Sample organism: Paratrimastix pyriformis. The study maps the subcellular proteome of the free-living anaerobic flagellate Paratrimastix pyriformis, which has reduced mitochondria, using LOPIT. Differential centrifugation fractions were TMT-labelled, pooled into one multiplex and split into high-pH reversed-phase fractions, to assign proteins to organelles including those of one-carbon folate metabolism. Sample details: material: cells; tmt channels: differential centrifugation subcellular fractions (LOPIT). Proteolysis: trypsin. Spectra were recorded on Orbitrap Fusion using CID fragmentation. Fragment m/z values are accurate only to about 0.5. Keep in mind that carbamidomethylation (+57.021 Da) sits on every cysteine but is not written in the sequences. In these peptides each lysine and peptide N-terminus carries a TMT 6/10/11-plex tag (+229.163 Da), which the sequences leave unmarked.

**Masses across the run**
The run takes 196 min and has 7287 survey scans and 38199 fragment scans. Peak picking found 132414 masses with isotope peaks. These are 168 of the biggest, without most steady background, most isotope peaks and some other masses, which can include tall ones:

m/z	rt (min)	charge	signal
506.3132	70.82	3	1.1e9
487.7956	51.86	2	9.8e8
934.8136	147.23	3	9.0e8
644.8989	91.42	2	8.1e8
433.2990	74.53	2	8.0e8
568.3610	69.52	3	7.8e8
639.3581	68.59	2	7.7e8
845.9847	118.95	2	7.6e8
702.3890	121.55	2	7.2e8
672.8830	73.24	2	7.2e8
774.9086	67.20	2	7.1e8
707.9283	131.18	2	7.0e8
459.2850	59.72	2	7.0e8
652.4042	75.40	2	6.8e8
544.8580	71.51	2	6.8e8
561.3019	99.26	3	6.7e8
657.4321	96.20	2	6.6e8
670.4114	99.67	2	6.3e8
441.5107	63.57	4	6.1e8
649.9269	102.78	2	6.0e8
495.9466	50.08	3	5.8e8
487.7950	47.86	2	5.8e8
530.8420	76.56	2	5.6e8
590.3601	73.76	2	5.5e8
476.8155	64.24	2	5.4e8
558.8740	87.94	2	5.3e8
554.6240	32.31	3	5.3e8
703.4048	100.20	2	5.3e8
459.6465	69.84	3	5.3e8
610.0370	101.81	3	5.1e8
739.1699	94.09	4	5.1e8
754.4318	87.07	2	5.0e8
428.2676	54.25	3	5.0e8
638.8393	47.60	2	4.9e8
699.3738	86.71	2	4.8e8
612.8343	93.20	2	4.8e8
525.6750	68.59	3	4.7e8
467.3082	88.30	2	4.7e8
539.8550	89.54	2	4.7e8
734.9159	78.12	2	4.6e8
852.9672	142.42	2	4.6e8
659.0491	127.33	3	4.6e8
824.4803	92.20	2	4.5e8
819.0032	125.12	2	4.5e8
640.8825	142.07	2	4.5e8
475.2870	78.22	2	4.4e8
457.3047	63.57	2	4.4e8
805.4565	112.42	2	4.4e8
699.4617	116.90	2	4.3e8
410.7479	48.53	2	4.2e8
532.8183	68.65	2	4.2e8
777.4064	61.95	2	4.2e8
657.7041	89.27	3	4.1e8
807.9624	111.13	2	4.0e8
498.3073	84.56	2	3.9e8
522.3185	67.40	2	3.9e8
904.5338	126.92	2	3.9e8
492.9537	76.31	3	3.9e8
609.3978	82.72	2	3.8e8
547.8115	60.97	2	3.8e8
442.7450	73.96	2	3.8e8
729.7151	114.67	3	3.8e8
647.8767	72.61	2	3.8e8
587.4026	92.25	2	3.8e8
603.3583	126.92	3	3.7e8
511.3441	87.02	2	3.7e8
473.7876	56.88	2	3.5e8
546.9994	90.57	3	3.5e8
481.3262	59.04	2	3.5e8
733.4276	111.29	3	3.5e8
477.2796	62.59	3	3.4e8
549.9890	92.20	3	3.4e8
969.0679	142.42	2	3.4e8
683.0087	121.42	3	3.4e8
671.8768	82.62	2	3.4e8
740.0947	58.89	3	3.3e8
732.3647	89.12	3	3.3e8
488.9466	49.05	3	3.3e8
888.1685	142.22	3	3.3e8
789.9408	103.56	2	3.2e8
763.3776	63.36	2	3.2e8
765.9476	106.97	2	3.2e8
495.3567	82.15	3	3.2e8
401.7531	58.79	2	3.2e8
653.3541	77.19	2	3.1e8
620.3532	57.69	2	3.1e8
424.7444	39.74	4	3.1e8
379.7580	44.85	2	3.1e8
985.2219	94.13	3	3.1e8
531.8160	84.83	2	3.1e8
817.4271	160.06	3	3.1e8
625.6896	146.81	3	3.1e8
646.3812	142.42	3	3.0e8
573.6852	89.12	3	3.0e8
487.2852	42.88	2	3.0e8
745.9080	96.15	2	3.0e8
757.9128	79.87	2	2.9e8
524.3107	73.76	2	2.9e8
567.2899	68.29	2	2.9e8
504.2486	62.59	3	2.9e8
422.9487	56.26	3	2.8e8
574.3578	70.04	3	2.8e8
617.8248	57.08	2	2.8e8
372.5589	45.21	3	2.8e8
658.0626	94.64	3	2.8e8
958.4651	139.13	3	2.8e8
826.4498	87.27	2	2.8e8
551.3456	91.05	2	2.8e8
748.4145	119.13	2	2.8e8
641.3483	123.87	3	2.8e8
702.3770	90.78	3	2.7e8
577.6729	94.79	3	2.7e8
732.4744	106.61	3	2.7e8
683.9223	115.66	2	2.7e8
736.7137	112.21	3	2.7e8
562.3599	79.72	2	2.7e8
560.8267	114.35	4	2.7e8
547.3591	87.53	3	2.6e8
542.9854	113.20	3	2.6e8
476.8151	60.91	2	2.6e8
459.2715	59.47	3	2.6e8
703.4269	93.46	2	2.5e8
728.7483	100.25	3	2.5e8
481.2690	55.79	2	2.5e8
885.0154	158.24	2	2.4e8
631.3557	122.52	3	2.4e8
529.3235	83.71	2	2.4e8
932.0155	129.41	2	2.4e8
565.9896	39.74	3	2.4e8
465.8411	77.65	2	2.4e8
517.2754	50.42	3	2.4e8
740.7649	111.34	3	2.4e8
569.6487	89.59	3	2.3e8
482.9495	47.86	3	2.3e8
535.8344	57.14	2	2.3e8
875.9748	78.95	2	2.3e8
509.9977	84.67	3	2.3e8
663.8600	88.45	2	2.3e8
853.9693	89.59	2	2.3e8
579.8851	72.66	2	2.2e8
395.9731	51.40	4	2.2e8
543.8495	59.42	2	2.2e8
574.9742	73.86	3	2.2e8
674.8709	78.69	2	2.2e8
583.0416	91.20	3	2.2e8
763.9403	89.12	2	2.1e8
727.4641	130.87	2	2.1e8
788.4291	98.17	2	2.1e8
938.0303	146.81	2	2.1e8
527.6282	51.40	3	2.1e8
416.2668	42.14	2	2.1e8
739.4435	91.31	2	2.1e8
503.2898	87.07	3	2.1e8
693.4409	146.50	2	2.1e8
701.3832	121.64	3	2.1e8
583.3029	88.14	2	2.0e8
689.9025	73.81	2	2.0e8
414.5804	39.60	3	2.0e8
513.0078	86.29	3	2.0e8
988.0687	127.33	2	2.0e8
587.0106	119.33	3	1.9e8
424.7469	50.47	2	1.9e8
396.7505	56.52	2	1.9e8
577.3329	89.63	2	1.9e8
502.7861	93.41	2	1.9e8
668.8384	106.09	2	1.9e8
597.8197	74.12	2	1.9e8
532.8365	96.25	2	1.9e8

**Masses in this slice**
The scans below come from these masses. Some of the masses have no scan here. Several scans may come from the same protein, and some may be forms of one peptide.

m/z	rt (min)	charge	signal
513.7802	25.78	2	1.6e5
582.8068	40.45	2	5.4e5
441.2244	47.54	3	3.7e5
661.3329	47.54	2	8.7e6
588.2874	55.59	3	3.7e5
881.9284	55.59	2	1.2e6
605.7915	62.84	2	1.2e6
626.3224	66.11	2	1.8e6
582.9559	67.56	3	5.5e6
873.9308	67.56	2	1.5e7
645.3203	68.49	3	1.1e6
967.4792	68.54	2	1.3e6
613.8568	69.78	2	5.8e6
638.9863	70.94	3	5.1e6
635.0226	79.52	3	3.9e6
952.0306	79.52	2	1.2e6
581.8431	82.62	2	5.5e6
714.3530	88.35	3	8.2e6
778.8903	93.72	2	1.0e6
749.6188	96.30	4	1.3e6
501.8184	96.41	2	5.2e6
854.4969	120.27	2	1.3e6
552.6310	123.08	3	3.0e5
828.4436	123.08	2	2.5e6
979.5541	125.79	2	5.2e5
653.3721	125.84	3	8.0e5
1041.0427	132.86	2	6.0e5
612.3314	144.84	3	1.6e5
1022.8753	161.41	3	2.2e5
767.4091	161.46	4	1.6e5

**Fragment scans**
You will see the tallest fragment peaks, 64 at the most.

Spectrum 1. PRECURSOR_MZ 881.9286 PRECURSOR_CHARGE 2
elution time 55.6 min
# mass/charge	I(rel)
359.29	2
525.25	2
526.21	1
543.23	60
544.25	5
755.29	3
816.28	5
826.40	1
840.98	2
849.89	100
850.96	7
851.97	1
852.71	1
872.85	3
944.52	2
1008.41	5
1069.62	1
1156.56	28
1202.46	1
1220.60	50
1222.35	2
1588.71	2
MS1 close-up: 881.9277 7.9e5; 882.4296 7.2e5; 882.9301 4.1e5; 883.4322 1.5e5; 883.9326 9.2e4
Peptide candidates: {"EM[Oxidation]TSGEGAPDPTAVR": "confident"}
Fragment annotation: y(5)-H2O at 525.25; y(5) at 543.23; y(5) isotope at 544.25; y(7) at 755.29; precursor-H2O++ at 872.85; b(8) at 1008.41; y(12) at 1156.56; b(10)-H2O at 1202.46; b(10) at 1220.60; b(14) at 1588.71

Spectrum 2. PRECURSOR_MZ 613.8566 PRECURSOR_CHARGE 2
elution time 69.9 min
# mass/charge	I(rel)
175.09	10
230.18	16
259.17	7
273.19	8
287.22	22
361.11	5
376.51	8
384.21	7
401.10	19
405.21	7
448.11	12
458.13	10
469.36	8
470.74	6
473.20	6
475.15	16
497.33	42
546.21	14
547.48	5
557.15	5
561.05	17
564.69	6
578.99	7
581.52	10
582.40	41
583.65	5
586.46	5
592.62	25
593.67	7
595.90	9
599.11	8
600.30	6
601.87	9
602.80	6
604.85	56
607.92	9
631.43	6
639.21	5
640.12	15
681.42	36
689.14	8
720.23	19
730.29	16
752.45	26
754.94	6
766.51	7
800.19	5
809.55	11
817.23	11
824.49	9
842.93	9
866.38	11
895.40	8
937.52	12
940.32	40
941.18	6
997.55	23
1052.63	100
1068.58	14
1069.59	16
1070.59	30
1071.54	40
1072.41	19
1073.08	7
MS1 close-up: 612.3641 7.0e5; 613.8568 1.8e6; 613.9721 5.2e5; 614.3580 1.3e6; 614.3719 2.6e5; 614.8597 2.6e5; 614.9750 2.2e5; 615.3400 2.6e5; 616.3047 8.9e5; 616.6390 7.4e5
Peptide candidates: {"GPLLAAGGADR": "confident"}
Fragment annotation: y(1) at 175.09; a(1) at 259.17; b(1) at 287.22; y(3) at 361.11; b(2) at 384.21; y(4)-NH3 at 401.10; y(5)-NH3 at 458.13; a(3) at 469.36; y(10)++ at 470.74; y(5) at 475.15; b(3) at 497.33; y(6) at 546.21; a(4) at 582.40; precursor-H2O++ at 604.85; b(5) at 681.42; y(8) at 730.29; b(6) at 752.45; b(7) at 809.55; b(8) at 866.38; b(9) at 937.52; y(10) at 940.32; y(10) isotope at 941.18; b(10) at 1052.63

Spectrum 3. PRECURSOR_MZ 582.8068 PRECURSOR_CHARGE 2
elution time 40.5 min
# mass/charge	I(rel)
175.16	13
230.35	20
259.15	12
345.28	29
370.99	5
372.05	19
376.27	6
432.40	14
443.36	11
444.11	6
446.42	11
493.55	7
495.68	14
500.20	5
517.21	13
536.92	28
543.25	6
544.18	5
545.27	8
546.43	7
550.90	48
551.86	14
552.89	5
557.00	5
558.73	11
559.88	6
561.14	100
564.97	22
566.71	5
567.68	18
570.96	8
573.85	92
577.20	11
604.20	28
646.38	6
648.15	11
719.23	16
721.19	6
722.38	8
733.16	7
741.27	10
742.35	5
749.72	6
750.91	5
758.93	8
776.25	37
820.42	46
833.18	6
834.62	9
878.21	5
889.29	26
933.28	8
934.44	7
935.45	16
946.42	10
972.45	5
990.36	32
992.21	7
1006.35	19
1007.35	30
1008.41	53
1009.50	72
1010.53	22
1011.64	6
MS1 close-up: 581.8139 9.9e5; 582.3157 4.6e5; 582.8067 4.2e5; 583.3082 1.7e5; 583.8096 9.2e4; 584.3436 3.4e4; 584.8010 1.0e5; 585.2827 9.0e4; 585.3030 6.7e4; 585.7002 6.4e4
Peptide candidates: {"DSESAGLTR": "confident"}
Fragment annotation: y(1) at 175.16; y(3)-NH3 at 372.05; y(5)-NH3 at 500.20; y(5) at 517.21; b(3)-H2O at 543.25; b(3) at 561.14; precursor-H2O++ at 573.85; y(6) at 604.20; b(4) at 648.15; b(5) at 719.23; y(7) at 733.16; b(6) at 776.25; y(8) at 820.42; b(7) at 889.29; b(8)-H2O at 972.45; b(8) at 990.36

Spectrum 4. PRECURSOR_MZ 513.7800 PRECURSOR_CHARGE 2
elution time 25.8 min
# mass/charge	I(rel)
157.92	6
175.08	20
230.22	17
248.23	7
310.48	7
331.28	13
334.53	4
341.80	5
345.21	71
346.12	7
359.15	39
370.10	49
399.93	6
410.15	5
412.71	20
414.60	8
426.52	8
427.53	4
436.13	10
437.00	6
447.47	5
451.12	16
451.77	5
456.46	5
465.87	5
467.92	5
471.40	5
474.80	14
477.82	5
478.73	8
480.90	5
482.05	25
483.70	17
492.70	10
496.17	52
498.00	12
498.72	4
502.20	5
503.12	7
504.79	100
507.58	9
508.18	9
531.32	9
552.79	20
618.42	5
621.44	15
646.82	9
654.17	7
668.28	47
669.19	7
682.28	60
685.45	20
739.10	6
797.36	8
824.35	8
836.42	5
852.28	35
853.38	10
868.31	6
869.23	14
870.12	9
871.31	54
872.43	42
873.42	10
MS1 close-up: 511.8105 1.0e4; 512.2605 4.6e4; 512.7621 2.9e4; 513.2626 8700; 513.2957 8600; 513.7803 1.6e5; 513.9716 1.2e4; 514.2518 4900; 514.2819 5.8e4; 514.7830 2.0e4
Peptide candidates: {"EHGEGLR": "doubtful"}
Fragment annotation: y(1) at 175.08; a(1) at 331.28; y(3) at 345.21; b(1) at 359.15; b(5)++ at 370.10; b(2) at 496.17; precursor-H2O++ at 504.79; y(5) at 531.32; y(6) at 668.28; y(6) isotope at 669.19; b(4) at 682.28; a(6) at 824.35; b(6) at 852.28; b(6) isotope at 853.38

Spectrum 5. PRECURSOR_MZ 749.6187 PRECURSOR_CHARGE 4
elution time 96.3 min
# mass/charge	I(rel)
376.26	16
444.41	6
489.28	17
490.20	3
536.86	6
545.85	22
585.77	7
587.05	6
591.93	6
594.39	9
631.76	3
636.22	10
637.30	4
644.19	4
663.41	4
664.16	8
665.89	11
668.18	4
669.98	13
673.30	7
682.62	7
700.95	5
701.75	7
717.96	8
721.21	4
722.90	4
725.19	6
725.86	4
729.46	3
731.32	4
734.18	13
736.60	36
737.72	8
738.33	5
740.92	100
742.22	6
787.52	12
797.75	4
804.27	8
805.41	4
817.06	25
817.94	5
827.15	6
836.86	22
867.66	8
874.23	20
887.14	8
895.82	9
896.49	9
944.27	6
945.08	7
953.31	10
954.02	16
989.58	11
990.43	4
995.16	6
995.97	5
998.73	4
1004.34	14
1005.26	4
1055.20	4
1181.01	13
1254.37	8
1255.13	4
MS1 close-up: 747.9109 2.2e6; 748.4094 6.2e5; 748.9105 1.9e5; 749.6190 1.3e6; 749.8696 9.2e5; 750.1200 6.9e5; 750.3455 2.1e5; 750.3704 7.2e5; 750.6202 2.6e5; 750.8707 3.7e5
Peptide candidates: {"AQGTGCGQTDGTCAACGILHGGFIK": "confident"}
Fragment annotation: y(1) at 376.26; y(2) at 489.28; y(2) isotope at 490.20; b(9)++ at 545.85; y(3) or y(16)+++ at 636.22; b(5) at 644.19; y(10)++ at 665.89; y(17)+++ at 669.98; y(12)++ at 736.60; b(6) at 804.27; b(6) isotope at 805.41; y(13)++ at 817.06; y(14)++ at 867.66; y(15)++ at 895.82; y(16)++ at 953.31; b(8) or b(18)-H2O++ at 989.58; y(17)++ at 1004.34; b(22)++ at 1181.01

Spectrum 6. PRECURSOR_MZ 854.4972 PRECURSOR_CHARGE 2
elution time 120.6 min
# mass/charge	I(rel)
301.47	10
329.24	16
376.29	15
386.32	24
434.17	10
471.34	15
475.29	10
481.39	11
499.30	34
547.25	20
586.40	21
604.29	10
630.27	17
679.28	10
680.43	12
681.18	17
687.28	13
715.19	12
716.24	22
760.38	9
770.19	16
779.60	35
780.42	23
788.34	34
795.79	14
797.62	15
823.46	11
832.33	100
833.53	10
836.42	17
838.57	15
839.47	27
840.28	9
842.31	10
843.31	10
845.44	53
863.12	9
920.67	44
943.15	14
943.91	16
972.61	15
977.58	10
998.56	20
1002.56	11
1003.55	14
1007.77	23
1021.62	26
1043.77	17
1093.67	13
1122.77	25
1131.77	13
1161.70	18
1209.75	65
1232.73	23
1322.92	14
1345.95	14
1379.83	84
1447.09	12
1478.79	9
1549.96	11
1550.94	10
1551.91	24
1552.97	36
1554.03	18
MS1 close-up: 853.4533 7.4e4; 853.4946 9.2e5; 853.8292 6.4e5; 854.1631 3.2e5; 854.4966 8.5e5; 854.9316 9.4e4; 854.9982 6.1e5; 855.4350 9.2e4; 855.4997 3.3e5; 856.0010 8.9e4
Peptide candidates: {"VGLSTTPLYALTSR": "confident"}
Fragment annotation: b(1) at 329.24; b(2) at 386.32; a(3) at 471.34; b(3)-H2O at 481.39; b(3) at 499.30; y(5) at 547.25; b(4) at 586.40; b(5) at 687.28; a(6) at 760.38; b(6) at 788.34; y(7) at 823.46; precursor-H2O++ at 845.44; y(8) at 920.67; b(8) at 998.56; y(9)-H2O at 1003.55; y(9) at 1021.62; y(10) at 1122.77; b(9) at 1161.70; y(11) at 1209.75; b(10) at 1232.73; y(12) at 1322.92; b(11) at 1345.95; y(13) at 1379.83

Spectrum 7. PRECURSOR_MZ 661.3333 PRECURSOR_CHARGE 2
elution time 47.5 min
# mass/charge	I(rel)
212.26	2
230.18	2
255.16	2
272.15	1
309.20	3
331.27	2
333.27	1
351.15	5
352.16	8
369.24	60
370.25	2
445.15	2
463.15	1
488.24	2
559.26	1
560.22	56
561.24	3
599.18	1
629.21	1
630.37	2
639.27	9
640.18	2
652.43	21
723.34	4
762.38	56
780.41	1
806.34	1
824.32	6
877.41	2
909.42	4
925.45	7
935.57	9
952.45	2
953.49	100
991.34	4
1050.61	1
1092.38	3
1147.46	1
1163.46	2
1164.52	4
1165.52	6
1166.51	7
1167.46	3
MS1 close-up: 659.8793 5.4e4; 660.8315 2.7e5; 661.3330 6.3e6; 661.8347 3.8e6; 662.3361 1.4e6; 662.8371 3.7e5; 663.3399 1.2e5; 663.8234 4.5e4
Peptide candidates: {"TNDYTEPPR": "confident"}
Fragment annotation: y(2)-NH3 at 255.16; y(2) at 272.15; b(1) at 331.27; y(3)-H2O at 351.15; y(3)-NH3 at 352.16; y(3) at 369.24; y(3) isotope at 370.25; b(2) at 445.15; b(3) at 560.22; b(3) isotope at 561.24; precursor-H2O++ at 652.43; b(4) at 723.34; y(6) at 762.38; b(5)-H2O at 806.34; b(5) at 824.32; a(6) at 925.45; b(6)-H2O at 935.57; b(6) at 953.49; y(8) at 991.34

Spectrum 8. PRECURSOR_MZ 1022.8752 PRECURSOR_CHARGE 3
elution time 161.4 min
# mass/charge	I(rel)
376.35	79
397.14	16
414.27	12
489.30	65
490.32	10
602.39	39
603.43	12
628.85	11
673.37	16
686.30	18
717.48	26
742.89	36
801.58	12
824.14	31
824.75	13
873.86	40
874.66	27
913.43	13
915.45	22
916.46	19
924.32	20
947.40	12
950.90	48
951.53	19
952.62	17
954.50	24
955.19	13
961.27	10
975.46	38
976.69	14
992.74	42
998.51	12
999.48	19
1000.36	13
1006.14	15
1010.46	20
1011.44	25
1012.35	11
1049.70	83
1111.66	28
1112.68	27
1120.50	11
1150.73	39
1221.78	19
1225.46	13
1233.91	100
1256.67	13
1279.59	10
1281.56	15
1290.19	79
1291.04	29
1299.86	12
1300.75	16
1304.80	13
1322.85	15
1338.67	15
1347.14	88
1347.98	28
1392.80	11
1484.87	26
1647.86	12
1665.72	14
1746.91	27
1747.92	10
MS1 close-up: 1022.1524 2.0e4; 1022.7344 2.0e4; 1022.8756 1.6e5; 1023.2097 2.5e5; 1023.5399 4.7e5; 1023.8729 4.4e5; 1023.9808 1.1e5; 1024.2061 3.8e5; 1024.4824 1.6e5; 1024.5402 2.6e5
Peptide candidates: {"ALPASSEIIGMDFCQGMLDQAIIK": "fairly confident"}
Fragment annotation: y(1) at 376.35; b(2) at 414.27; y(2) at 489.30; y(2) isotope at 490.32; y(3) at 602.39; y(3) isotope at 603.43; y(4) at 673.37; y(5) at 801.58; b(8) at 998.51; b(17)-H2O++ at 1010.46; b(9) at 1111.66; b(10)-H2O at 1150.73; b(11) at 1299.86

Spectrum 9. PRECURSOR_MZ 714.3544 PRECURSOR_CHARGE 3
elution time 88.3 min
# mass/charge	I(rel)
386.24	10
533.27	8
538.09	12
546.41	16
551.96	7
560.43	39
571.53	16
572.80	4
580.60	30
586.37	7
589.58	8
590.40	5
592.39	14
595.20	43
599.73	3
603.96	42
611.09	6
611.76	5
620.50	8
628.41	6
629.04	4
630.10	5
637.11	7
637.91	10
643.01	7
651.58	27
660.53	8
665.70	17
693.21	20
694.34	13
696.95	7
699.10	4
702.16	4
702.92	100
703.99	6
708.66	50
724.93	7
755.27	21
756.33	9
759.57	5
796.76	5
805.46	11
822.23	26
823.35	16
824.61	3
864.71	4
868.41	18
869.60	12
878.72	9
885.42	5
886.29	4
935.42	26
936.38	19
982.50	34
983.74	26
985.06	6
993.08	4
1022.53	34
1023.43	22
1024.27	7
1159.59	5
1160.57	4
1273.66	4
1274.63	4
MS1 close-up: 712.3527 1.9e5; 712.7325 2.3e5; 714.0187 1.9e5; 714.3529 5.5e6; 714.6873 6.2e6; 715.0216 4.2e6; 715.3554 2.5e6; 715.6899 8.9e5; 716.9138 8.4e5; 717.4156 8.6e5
Peptide candidates: {"AYQYLNHSIECFPNR": "confident"}
Fragment annotation: y(3) at 386.24; y(4) at 533.27; b(7)++ at 560.43; y(9)++ at 580.60; b(3) at 592.39; b(8)++ at 603.96; b(9)-H2O++ at 651.58; b(9)++ at 660.53; y(5) at 693.21; precursor-H2O+++ at 708.66; b(10)++ at 724.93; b(4) at 755.27; b(4) isotope at 756.33; y(6) at 822.23; y(6) isotope at 823.35; b(5) at 868.41; b(5) isotope at 869.60; b(12)++ at 878.72; y(7) at 935.42; y(7) isotope at 936.38; b(6) at 982.50; y(8) at 1022.53; y(8) isotope at 1023.43; y(9) at 1159.59; y(9) isotope at 1160.57; y(10) at 1273.66; y(10) isotope at 1274.63

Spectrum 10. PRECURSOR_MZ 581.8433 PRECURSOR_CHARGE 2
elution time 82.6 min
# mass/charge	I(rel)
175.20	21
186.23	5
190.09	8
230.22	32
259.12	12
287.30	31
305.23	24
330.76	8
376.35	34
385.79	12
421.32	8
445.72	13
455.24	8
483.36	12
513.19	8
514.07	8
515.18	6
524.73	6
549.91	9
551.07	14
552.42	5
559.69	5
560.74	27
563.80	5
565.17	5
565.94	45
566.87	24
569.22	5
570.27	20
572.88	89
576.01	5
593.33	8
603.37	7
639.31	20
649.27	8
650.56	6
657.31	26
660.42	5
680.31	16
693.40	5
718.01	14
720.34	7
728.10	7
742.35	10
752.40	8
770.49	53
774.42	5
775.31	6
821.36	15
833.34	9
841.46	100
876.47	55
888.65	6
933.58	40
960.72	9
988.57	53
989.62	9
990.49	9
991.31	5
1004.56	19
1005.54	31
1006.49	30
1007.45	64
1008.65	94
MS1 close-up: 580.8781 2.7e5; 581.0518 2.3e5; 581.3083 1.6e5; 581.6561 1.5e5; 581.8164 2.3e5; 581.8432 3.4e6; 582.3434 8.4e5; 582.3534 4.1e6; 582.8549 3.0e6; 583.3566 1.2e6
Peptide candidates: {"GPVSSLAFR": "confident"}
Fragment annotation: y(1) at 175.20; a(1) at 259.12; b(1) at 287.30; y(2)-NH3 at 305.23; a(3) at 455.24; b(3) at 483.36; b(4)-H2O at 552.42; b(4) at 570.27; precursor-H2O++ at 572.88; y(5) at 593.33; b(5)-H2O at 639.31; b(5) at 657.31; y(6) at 680.31; b(6)-H2O at 752.40; b(6) at 770.49; b(7) at 841.46; y(8) at 876.47; b(8) at 988.57; b(8) isotope at 989.62

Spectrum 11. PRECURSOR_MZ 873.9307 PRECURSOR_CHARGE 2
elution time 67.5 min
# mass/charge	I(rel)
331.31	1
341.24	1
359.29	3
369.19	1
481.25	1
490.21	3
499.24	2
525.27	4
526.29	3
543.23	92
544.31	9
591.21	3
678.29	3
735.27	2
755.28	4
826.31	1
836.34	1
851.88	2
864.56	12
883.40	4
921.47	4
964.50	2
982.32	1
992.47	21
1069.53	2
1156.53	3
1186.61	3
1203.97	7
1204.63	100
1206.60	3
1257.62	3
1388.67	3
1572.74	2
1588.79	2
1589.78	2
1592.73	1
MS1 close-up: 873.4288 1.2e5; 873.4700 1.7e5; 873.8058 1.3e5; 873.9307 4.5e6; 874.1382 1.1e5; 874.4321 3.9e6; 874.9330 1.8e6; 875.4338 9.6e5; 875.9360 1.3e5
Compared with scan 1, the neutral mass is about 16.00 Da lighter. The peaks in common include that scan's y(5), y(7) and y(12). Moved by the same mass: that scan's b(8) to 992.47, b(10) to 1204.63, b(14) to 1572.74.
Peptide candidates: {"EMTSGEGAPDPTAVR": "confident"}
Fragment annotation: b(1) at 359.29; b(2) at 490.21; y(5)-H2O at 525.27; y(5) at 543.23; y(5) isotope at 544.31; b(3) at 591.21; b(4) at 678.29; b(5) at 735.27; y(7) at 755.28; b(6) at 864.56; y(9) at 883.40; b(7) at 921.47; b(8) at 992.47; y(11) at 1069.53; y(12) at 1156.53; b(10)-H2O at 1186.61; b(10) at 1204.63; y(13) at 1257.62; y(14) at 1388.67; b(14) at 1572.74

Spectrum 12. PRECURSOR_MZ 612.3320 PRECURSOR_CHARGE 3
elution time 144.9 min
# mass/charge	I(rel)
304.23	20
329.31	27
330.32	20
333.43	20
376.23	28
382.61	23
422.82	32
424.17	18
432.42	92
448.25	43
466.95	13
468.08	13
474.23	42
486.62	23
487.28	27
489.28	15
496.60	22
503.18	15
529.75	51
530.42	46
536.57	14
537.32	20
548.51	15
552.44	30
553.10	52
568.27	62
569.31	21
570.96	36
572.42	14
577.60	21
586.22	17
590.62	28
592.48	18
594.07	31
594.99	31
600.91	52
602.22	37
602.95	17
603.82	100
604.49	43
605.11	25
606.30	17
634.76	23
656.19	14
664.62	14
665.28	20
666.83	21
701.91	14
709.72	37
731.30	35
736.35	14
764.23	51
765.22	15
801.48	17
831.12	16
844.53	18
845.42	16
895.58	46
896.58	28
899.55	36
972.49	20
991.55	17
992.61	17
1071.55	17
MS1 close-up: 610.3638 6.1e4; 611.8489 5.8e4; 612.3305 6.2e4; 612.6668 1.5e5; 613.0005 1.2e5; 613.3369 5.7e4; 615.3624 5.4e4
Peptide candidates: unassigned

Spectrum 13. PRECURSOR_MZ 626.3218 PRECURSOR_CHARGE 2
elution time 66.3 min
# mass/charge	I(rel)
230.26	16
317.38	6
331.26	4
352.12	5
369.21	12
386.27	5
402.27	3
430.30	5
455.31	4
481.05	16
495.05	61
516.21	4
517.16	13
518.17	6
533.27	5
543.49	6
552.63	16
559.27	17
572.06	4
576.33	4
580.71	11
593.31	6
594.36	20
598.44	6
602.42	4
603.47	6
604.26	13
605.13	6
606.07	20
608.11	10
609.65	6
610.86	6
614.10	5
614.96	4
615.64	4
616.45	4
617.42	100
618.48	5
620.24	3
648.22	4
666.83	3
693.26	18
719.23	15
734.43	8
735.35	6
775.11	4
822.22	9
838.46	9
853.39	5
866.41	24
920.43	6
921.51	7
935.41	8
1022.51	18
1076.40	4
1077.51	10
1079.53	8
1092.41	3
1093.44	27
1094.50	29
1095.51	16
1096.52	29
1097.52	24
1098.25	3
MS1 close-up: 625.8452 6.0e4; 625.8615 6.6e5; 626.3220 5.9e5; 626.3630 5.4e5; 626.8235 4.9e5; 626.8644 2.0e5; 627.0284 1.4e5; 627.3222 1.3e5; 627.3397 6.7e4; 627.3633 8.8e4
Compared with scan 9, the neutral mass is about 889.41 Da lighter. Recurring here: that scan's y(3), y(4), y(5) and y(6).
Peptide candidates: {"SIECFPNR": "confident"}
Fragment annotation: y(3)-NH3 at 369.21; y(3) at 386.27; a(2) at 402.27; b(2) at 430.30; y(4)-NH3 at 516.21; y(4) at 533.27; b(3) at 559.27; precursor-H2O++ at 617.42; y(5) at 693.26; b(4) at 719.23; y(6) at 822.22; b(5) at 866.41; b(7) at 1077.51

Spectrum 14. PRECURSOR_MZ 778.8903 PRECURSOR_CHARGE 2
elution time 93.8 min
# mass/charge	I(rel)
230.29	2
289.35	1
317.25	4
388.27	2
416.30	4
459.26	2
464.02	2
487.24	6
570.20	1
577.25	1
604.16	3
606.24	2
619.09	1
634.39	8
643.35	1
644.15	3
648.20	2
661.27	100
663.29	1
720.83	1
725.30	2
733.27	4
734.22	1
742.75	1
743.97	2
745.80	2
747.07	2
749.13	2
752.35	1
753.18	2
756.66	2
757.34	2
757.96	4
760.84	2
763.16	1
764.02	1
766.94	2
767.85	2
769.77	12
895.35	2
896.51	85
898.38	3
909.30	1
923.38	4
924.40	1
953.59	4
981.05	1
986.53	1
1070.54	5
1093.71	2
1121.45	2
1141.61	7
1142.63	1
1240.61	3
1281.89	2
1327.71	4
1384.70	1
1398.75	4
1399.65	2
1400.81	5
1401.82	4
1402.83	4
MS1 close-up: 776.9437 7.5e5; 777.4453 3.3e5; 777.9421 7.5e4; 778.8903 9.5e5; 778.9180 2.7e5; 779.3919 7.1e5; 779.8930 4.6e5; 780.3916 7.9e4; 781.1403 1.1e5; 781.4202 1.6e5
Peptide candidates: {"SVAFFDGPACTR": "confident"}
Fragment annotation: b(1) at 317.25; b(2) at 416.30; b(3) at 487.24; b(4) at 634.39; y(6) at 661.27; precursor-H2O++ at 769.77; b(6) at 896.51; y(8) at 923.38; y(8) isotope at 924.40; b(7) at 953.59; y(9) at 1070.54; y(10) at 1141.61; y(10) isotope at 1142.63; y(11) at 1240.61

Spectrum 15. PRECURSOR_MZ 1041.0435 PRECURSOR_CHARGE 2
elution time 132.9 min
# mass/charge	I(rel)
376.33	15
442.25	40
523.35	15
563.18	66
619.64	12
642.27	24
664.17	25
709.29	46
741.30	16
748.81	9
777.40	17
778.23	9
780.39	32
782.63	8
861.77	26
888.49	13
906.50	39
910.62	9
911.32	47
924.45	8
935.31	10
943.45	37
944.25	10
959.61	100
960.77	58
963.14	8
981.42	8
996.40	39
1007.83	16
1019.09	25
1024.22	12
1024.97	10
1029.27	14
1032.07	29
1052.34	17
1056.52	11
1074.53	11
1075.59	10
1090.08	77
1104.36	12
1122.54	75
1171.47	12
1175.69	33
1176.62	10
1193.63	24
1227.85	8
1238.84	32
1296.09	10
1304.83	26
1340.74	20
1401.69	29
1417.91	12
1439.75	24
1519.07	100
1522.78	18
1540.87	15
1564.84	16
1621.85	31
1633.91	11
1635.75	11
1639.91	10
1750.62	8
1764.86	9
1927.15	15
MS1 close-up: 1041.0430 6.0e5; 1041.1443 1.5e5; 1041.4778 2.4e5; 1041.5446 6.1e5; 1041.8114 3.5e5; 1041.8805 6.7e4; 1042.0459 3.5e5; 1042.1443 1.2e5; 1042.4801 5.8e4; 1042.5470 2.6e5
Peptide candidates: {"SMDTLETDAFVTVPIGR": "confident"}
Fragment annotation: y(4) at 442.25; y(5)-H2O at 523.35; b(3) at 563.18; y(6) at 642.27; b(4) at 664.17; y(13)++ at 709.29; y(7) at 741.30; b(5) at 777.40; b(5) isotope at 778.23; y(8) or b(6)-H2O at 888.49; b(6) at 906.50; y(9) at 959.61; y(9) isotope at 960.77; precursor-H2O++ at 1032.07; y(10) at 1074.53; b(8) at 1122.54; y(11) at 1175.69; y(11) isotope at 1176.62; b(9) at 1193.63; y(12) at 1304.83; b(10) at 1340.74; y(13) at 1417.91; b(11) at 1439.75; y(14) at 1519.07; b(12)-H2O at 1522.78; b(12) at 1540.87; b(13)-H2O at 1621.85; y(15) at 1633.91; b(13) at 1639.91; y(16) at 1764.86

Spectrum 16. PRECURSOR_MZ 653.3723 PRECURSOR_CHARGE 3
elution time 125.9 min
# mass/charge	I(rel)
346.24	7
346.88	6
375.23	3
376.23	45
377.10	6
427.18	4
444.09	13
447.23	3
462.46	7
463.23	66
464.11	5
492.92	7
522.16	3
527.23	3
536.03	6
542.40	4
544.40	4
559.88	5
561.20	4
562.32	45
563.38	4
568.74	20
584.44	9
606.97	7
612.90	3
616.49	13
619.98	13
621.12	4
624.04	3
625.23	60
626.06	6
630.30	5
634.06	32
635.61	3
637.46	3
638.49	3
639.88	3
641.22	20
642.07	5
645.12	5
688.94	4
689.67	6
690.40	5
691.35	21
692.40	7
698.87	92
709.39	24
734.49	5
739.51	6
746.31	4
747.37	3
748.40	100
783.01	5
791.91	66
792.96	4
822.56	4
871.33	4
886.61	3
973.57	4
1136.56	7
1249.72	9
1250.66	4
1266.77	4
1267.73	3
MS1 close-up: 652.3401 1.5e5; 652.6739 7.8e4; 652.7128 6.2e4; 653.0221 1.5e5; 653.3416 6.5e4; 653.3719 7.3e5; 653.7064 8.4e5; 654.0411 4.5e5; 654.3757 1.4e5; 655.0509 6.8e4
Peptide candidates: {"LSSIGNGDYLFVSK": "confident"}
Fragment annotation: y(1) at 376.23; y(1) isotope at 377.10; y(2) at 463.23; y(2) isotope at 464.11; y(3)-H2O at 544.40; y(3) at 562.32; y(3) isotope at 563.38; b(9)++ at 568.74; b(10)-H2O++ at 616.49; b(10)++ at 625.23; b(4) at 630.30; y(4)-H2O at 691.35; b(11)++ at 698.87; y(4) at 709.39; b(12)++ at 748.40; b(13)++ at 791.91; y(5) at 822.56; b(8) at 973.57; b(9) at 1136.56; b(10) at 1249.72; b(10) isotope at 1250.66

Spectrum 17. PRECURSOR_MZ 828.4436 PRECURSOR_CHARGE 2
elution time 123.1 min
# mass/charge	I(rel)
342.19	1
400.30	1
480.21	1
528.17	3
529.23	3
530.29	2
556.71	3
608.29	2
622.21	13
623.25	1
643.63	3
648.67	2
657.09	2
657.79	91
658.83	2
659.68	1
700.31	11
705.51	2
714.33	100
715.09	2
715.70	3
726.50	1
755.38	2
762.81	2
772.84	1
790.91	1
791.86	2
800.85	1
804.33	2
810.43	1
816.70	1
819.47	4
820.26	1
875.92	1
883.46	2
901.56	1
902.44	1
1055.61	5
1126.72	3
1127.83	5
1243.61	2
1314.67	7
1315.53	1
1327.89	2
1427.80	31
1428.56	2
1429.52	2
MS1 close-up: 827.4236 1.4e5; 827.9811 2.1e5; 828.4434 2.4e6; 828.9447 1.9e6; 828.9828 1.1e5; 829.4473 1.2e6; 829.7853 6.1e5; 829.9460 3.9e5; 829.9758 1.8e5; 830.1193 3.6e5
Peptide candidates: {"IHFQQGDGMALPL": "confident"}
Fragment annotation: b(9)++ at 622.21; y(12)++ or b(10)++ at 657.79; b(11)++ at 714.33; precursor-H2O++ at 819.47; b(7) at 1055.61; b(10) at 1314.67; b(10) isotope at 1315.53; b(11) at 1427.80

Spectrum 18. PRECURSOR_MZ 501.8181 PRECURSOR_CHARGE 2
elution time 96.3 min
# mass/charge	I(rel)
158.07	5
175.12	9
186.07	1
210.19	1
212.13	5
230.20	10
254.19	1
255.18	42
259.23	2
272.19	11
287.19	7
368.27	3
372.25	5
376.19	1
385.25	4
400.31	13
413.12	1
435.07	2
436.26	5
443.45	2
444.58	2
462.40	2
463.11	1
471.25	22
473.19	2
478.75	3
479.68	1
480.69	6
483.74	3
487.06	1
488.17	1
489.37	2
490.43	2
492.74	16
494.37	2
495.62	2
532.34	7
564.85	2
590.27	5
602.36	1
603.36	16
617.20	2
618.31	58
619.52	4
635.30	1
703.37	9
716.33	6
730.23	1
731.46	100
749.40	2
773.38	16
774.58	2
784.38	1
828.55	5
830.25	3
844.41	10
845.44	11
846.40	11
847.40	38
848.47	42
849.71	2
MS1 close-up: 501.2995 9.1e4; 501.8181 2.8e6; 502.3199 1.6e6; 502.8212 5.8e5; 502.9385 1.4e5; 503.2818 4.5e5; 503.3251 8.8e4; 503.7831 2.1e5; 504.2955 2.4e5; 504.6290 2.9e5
Peptide candidates: {"GLAFLPR": "confident"}
Fragment annotation: y(1)-NH3 at 158.07; y(1) at 175.12; y(2)-NH3 at 255.18; a(1) at 259.23; y(2) at 272.19; b(1) at 287.19; y(3)-NH3 at 368.27; a(2) at 372.25; y(3) at 385.25; b(2) at 400.31; a(3) at 443.45; b(3) at 471.25; precursor-H2O++ at 492.74; y(4) at 532.34; y(5) at 603.36; b(4) at 618.31; a(5) at 703.37; y(6) at 716.33; b(5) at 731.46; b(6) at 828.55

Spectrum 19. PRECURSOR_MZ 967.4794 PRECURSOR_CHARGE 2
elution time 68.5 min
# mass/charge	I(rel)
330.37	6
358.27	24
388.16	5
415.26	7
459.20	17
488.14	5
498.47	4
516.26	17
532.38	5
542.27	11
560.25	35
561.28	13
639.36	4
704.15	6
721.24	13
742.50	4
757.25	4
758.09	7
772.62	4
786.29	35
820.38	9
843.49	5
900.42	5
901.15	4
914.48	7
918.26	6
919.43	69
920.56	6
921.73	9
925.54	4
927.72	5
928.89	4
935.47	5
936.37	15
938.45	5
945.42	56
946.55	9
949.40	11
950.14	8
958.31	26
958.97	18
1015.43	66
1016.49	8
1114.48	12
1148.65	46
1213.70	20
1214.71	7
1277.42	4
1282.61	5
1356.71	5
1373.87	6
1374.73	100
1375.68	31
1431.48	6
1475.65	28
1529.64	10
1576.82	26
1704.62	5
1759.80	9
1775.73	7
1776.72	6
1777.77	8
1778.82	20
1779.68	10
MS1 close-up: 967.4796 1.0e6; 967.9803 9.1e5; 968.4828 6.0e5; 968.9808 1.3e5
Peptide candidates: {"QTTPEGGDVVCGVTER": "confident"}
Fragment annotation: a(1) at 330.37; b(1) at 358.27; y(3)-NH3 at 388.16; b(2) at 459.20; a(3) at 532.38; b(3)-H2O at 542.27; b(3) at 560.25; y(6)-NH3 at 704.15; y(6) at 721.24; b(5) at 786.29; y(7) at 820.38; b(6) at 843.49; b(7) at 900.42; y(8) at 919.43; y(8) isotope at 920.56; precursor-H2O++ at 958.31; b(8) at 1015.43; b(8) isotope at 1016.49; b(9) at 1114.48; y(11) at 1148.65; b(10) at 1213.70; b(10) isotope at 1214.71; y(12) at 1277.42; b(11) at 1373.87; y(13) at 1374.73; y(13) isotope at 1375.68; y(14) at 1475.65; b(13) at 1529.64; y(15) at 1576.82; b(15) at 1759.80

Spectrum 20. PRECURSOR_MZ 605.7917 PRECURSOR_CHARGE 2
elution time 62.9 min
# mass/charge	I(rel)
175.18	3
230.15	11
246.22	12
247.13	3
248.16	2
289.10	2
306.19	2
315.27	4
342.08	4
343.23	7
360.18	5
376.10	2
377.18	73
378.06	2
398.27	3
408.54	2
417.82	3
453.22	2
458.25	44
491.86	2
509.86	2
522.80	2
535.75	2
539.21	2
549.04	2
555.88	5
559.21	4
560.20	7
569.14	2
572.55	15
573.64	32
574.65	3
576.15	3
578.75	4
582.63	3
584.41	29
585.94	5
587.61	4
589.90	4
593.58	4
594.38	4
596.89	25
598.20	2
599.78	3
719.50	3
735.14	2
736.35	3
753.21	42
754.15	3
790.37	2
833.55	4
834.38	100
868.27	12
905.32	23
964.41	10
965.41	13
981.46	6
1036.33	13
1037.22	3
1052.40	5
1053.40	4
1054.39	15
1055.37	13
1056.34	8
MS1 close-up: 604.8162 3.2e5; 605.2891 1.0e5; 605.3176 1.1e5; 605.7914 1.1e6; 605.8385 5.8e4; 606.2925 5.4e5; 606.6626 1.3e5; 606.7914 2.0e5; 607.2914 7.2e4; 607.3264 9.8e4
Peptide candidates: {"LDTCDAMR": "confident"}
Fragment annotation: y(1) at 175.18; y(2)-NH3 at 289.10; y(2) at 306.19; a(1) at 315.27; b(1) at 343.23; y(3)-NH3 at 360.18; y(3) at 377.18; y(3) isotope at 378.06; b(2) at 458.25; b(3) at 559.21; precursor-H2O++ at 596.89; y(6) at 753.21; y(6) isotope at 754.15; b(5) at 834.38; y(7) at 868.27; b(6) at 905.32; b(7) at 1036.33; b(7) isotope at 1037.22

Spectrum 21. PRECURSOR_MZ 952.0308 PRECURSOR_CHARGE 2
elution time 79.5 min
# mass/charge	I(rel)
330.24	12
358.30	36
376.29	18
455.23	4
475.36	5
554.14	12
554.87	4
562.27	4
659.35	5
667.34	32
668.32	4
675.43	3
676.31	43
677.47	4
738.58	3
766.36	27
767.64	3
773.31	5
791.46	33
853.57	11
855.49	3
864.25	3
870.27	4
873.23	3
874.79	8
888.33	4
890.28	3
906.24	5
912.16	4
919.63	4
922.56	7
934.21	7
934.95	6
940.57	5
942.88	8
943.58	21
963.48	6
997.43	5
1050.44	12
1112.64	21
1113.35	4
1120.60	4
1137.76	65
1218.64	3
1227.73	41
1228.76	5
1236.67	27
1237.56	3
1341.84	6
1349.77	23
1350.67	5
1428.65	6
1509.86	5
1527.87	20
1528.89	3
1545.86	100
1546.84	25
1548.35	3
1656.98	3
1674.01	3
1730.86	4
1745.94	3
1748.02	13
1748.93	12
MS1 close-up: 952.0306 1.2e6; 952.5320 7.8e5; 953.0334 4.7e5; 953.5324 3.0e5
Peptide candidates: {"QPVLVSSGDDNSVK": "confident"}
Fragment annotation: a(1) at 330.24; b(1) at 358.30; y(1) at 376.29; b(2) at 455.23; y(2) at 475.36; b(3) at 554.14; y(3) at 562.27; y(4)-NH3 at 659.35; b(4) at 667.34; b(4) isotope at 668.32; y(11)++ at 675.43; y(4) at 676.31; y(4) isotope at 677.47; a(5) at 738.58; b(5) at 766.36; y(5) at 791.46; b(6) at 853.57; b(7)-H2O at 922.56; b(7) at 940.57; precursor-H2O++ at 942.88; y(7) at 963.48; b(8) at 997.43; y(8) at 1050.44; b(9) at 1112.64; y(9)-NH3 at 1120.60; y(9) at 1137.76; y(10)-H2O at 1218.64; b(10) at 1227.73; b(10) isotope at 1228.76; y(10) at 1236.67; y(10) isotope at 1237.56; b(11) at 1341.84; y(11) at 1349.77; y(11) isotope at 1350.67; b(12) at 1428.65; b(13)-H2O at 1509.86; b(13) at 1527.87; y(13) at 1545.86; y(13) isotope at 1546.84

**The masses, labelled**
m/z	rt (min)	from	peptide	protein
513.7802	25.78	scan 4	EHGEGLR (only a guess)	U3 small nucleolar RNA-associated protein 21 (A0ABQ8U6E8), if the peptide is right
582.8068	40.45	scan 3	DSESAGLTR	U-box domain-containing protein (A0ABQ8USN4)
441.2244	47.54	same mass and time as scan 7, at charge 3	TNDYTEPPR	PARP (A0ABQ8UUE4)
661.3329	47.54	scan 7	TNDYTEPPR	PARP (A0ABQ8UUE4)
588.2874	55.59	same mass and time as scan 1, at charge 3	EM[Oxidation]TSGEGAPDPTAVR	2-methoxy-6-polyprenyl-1,4-benzoquinol methylase, mitochondrial (A0ABQ8U9K7)
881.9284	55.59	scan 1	EM[Oxidation]TSGEGAPDPTAVR	2-methoxy-6-polyprenyl-1,4-benzoquinol methylase, mitochondrial (A0ABQ8U9K7)
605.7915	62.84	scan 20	LDTCDAMR	U-box domain-containing protein (A0ABQ8USN4)
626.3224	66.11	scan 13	SIECFPNR	2-methoxy-6-polyprenyl-1,4-benzoquinol methylase, mitochondrial (A0ABQ8U9K7)
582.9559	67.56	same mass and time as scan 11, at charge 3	EMTSGEGAPDPTAVR	2-methoxy-6-polyprenyl-1,4-benzoquinol methylase, mitochondrial (A0ABQ8U9K7)
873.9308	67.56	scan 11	EMTSGEGAPDPTAVR	2-methoxy-6-polyprenyl-1,4-benzoquinol methylase, mitochondrial (A0ABQ8U9K7)
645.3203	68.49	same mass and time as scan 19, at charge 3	QTTPEGGDVVCGVTER	Uncharacterized protein (A0ABQ8UGY1)
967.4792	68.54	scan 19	QTTPEGGDVVCGVTER	Uncharacterized protein (A0ABQ8UGY1)
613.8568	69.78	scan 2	GPLLAAGGADR	Uncharacterized protein (A0ABQ8UGY1)
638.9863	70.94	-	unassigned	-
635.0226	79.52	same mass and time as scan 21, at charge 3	QPVLVSSGDDNSVK	U3 small nucleolar RNA-associated protein 21 (A0ABQ8U6E8)
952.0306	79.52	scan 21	QPVLVSSGDDNSVK	U3 small nucleolar RNA-associated protein 21 (A0ABQ8U6E8)
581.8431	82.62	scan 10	GPVSSLAFR	U3 small nucleolar RNA-associated protein 21 (A0ABQ8U6E8)
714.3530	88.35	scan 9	AYQYLNHSIECFPNR	2-methoxy-6-polyprenyl-1,4-benzoquinol methylase, mitochondrial (A0ABQ8U9K7)
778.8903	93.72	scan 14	SVAFFDGPACTR	Uncharacterized protein (A0ABQ8UGY1)
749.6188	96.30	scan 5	AQGTGCGQTDGTCAACGILHGGFIK	PARP (A0ABQ8UUE4)
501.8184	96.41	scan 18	GLAFLPR	U3 small nucleolar RNA-associated protein 21 (A0ABQ8U6E8)
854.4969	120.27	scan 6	VGLSTTPLYALTSR	Uncharacterized protein (A0ABQ8UGY1)
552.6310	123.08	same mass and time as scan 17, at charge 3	IHFQQGDGMALPL	2-methoxy-6-polyprenyl-1,4-benzoquinol methylase, mitochondrial (A0ABQ8U9K7)
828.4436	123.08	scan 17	IHFQQGDGMALPL	2-methoxy-6-polyprenyl-1,4-benzoquinol methylase, mitochondrial (A0ABQ8U9K7)
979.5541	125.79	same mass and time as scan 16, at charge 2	LSSIGNGDYLFVSK	Uncharacterized protein (A0ABQ8UGY1)
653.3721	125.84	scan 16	LSSIGNGDYLFVSK	Uncharacterized protein (A0ABQ8UGY1)
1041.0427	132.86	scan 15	SMDTLETDAFVTVPIGR	U3 small nucleolar RNA-associated protein 21 (A0ABQ8U6E8)
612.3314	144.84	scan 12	unassigned	-
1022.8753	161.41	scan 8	ALPASSEIIGMDFCQGMLDQAIIK	2-methoxy-6-polyprenyl-1,4-benzoquinol methylase, mitochondrial (A0ABQ8U9K7)
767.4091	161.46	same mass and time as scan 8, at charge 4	ALPASSEIIGMDFCQGMLDQAIIK	2-methoxy-6-polyprenyl-1,4-benzoquinol methylase, mitochondrial (A0ABQ8U9K7)

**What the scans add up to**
- Scans 1, 8, 9, 11, 13 and 17: 5 peptides of 2-methoxy-6-polyprenyl-1,4-benzoquinol methylase, mitochondrial (PAPYR_10010, A0ABQ8U9K7). These scans cover residues 63-77, 136-159, 173-185 and 259-273 of its 305 residues.
- Scans 2, 6, 14, 16 and 19: 5 peptides of Uncharacterized protein (PAPYR_5712, A0ABQ8UGY1). These scans cover residues 26-39, 172-183, 233-257 and 342-357 of its 467 residues.
- Scans 3 and 20: 2 peptides of U-box domain-containing protein (PAPYR_1326, A0ABQ8USN4). These scans cover residues 538-546 and 768-775 of its 1086 residues.
- Scans 5 and 7: 2 peptides of PARP (PAPYR_2628, A0ABQ8UUE4). These scans cover residues 234-258 and 284-292 of its 479 residues.
- Scans 10, 15, 18 and 21: 4 peptides of U3 small nucleolar RNA-associated protein 21 (PAPYR_10225, A0ABQ8U6E8). These scans cover residues 632-648, 853-861 and 900-920 of its 1591 residues. Scan 4 may belong here too.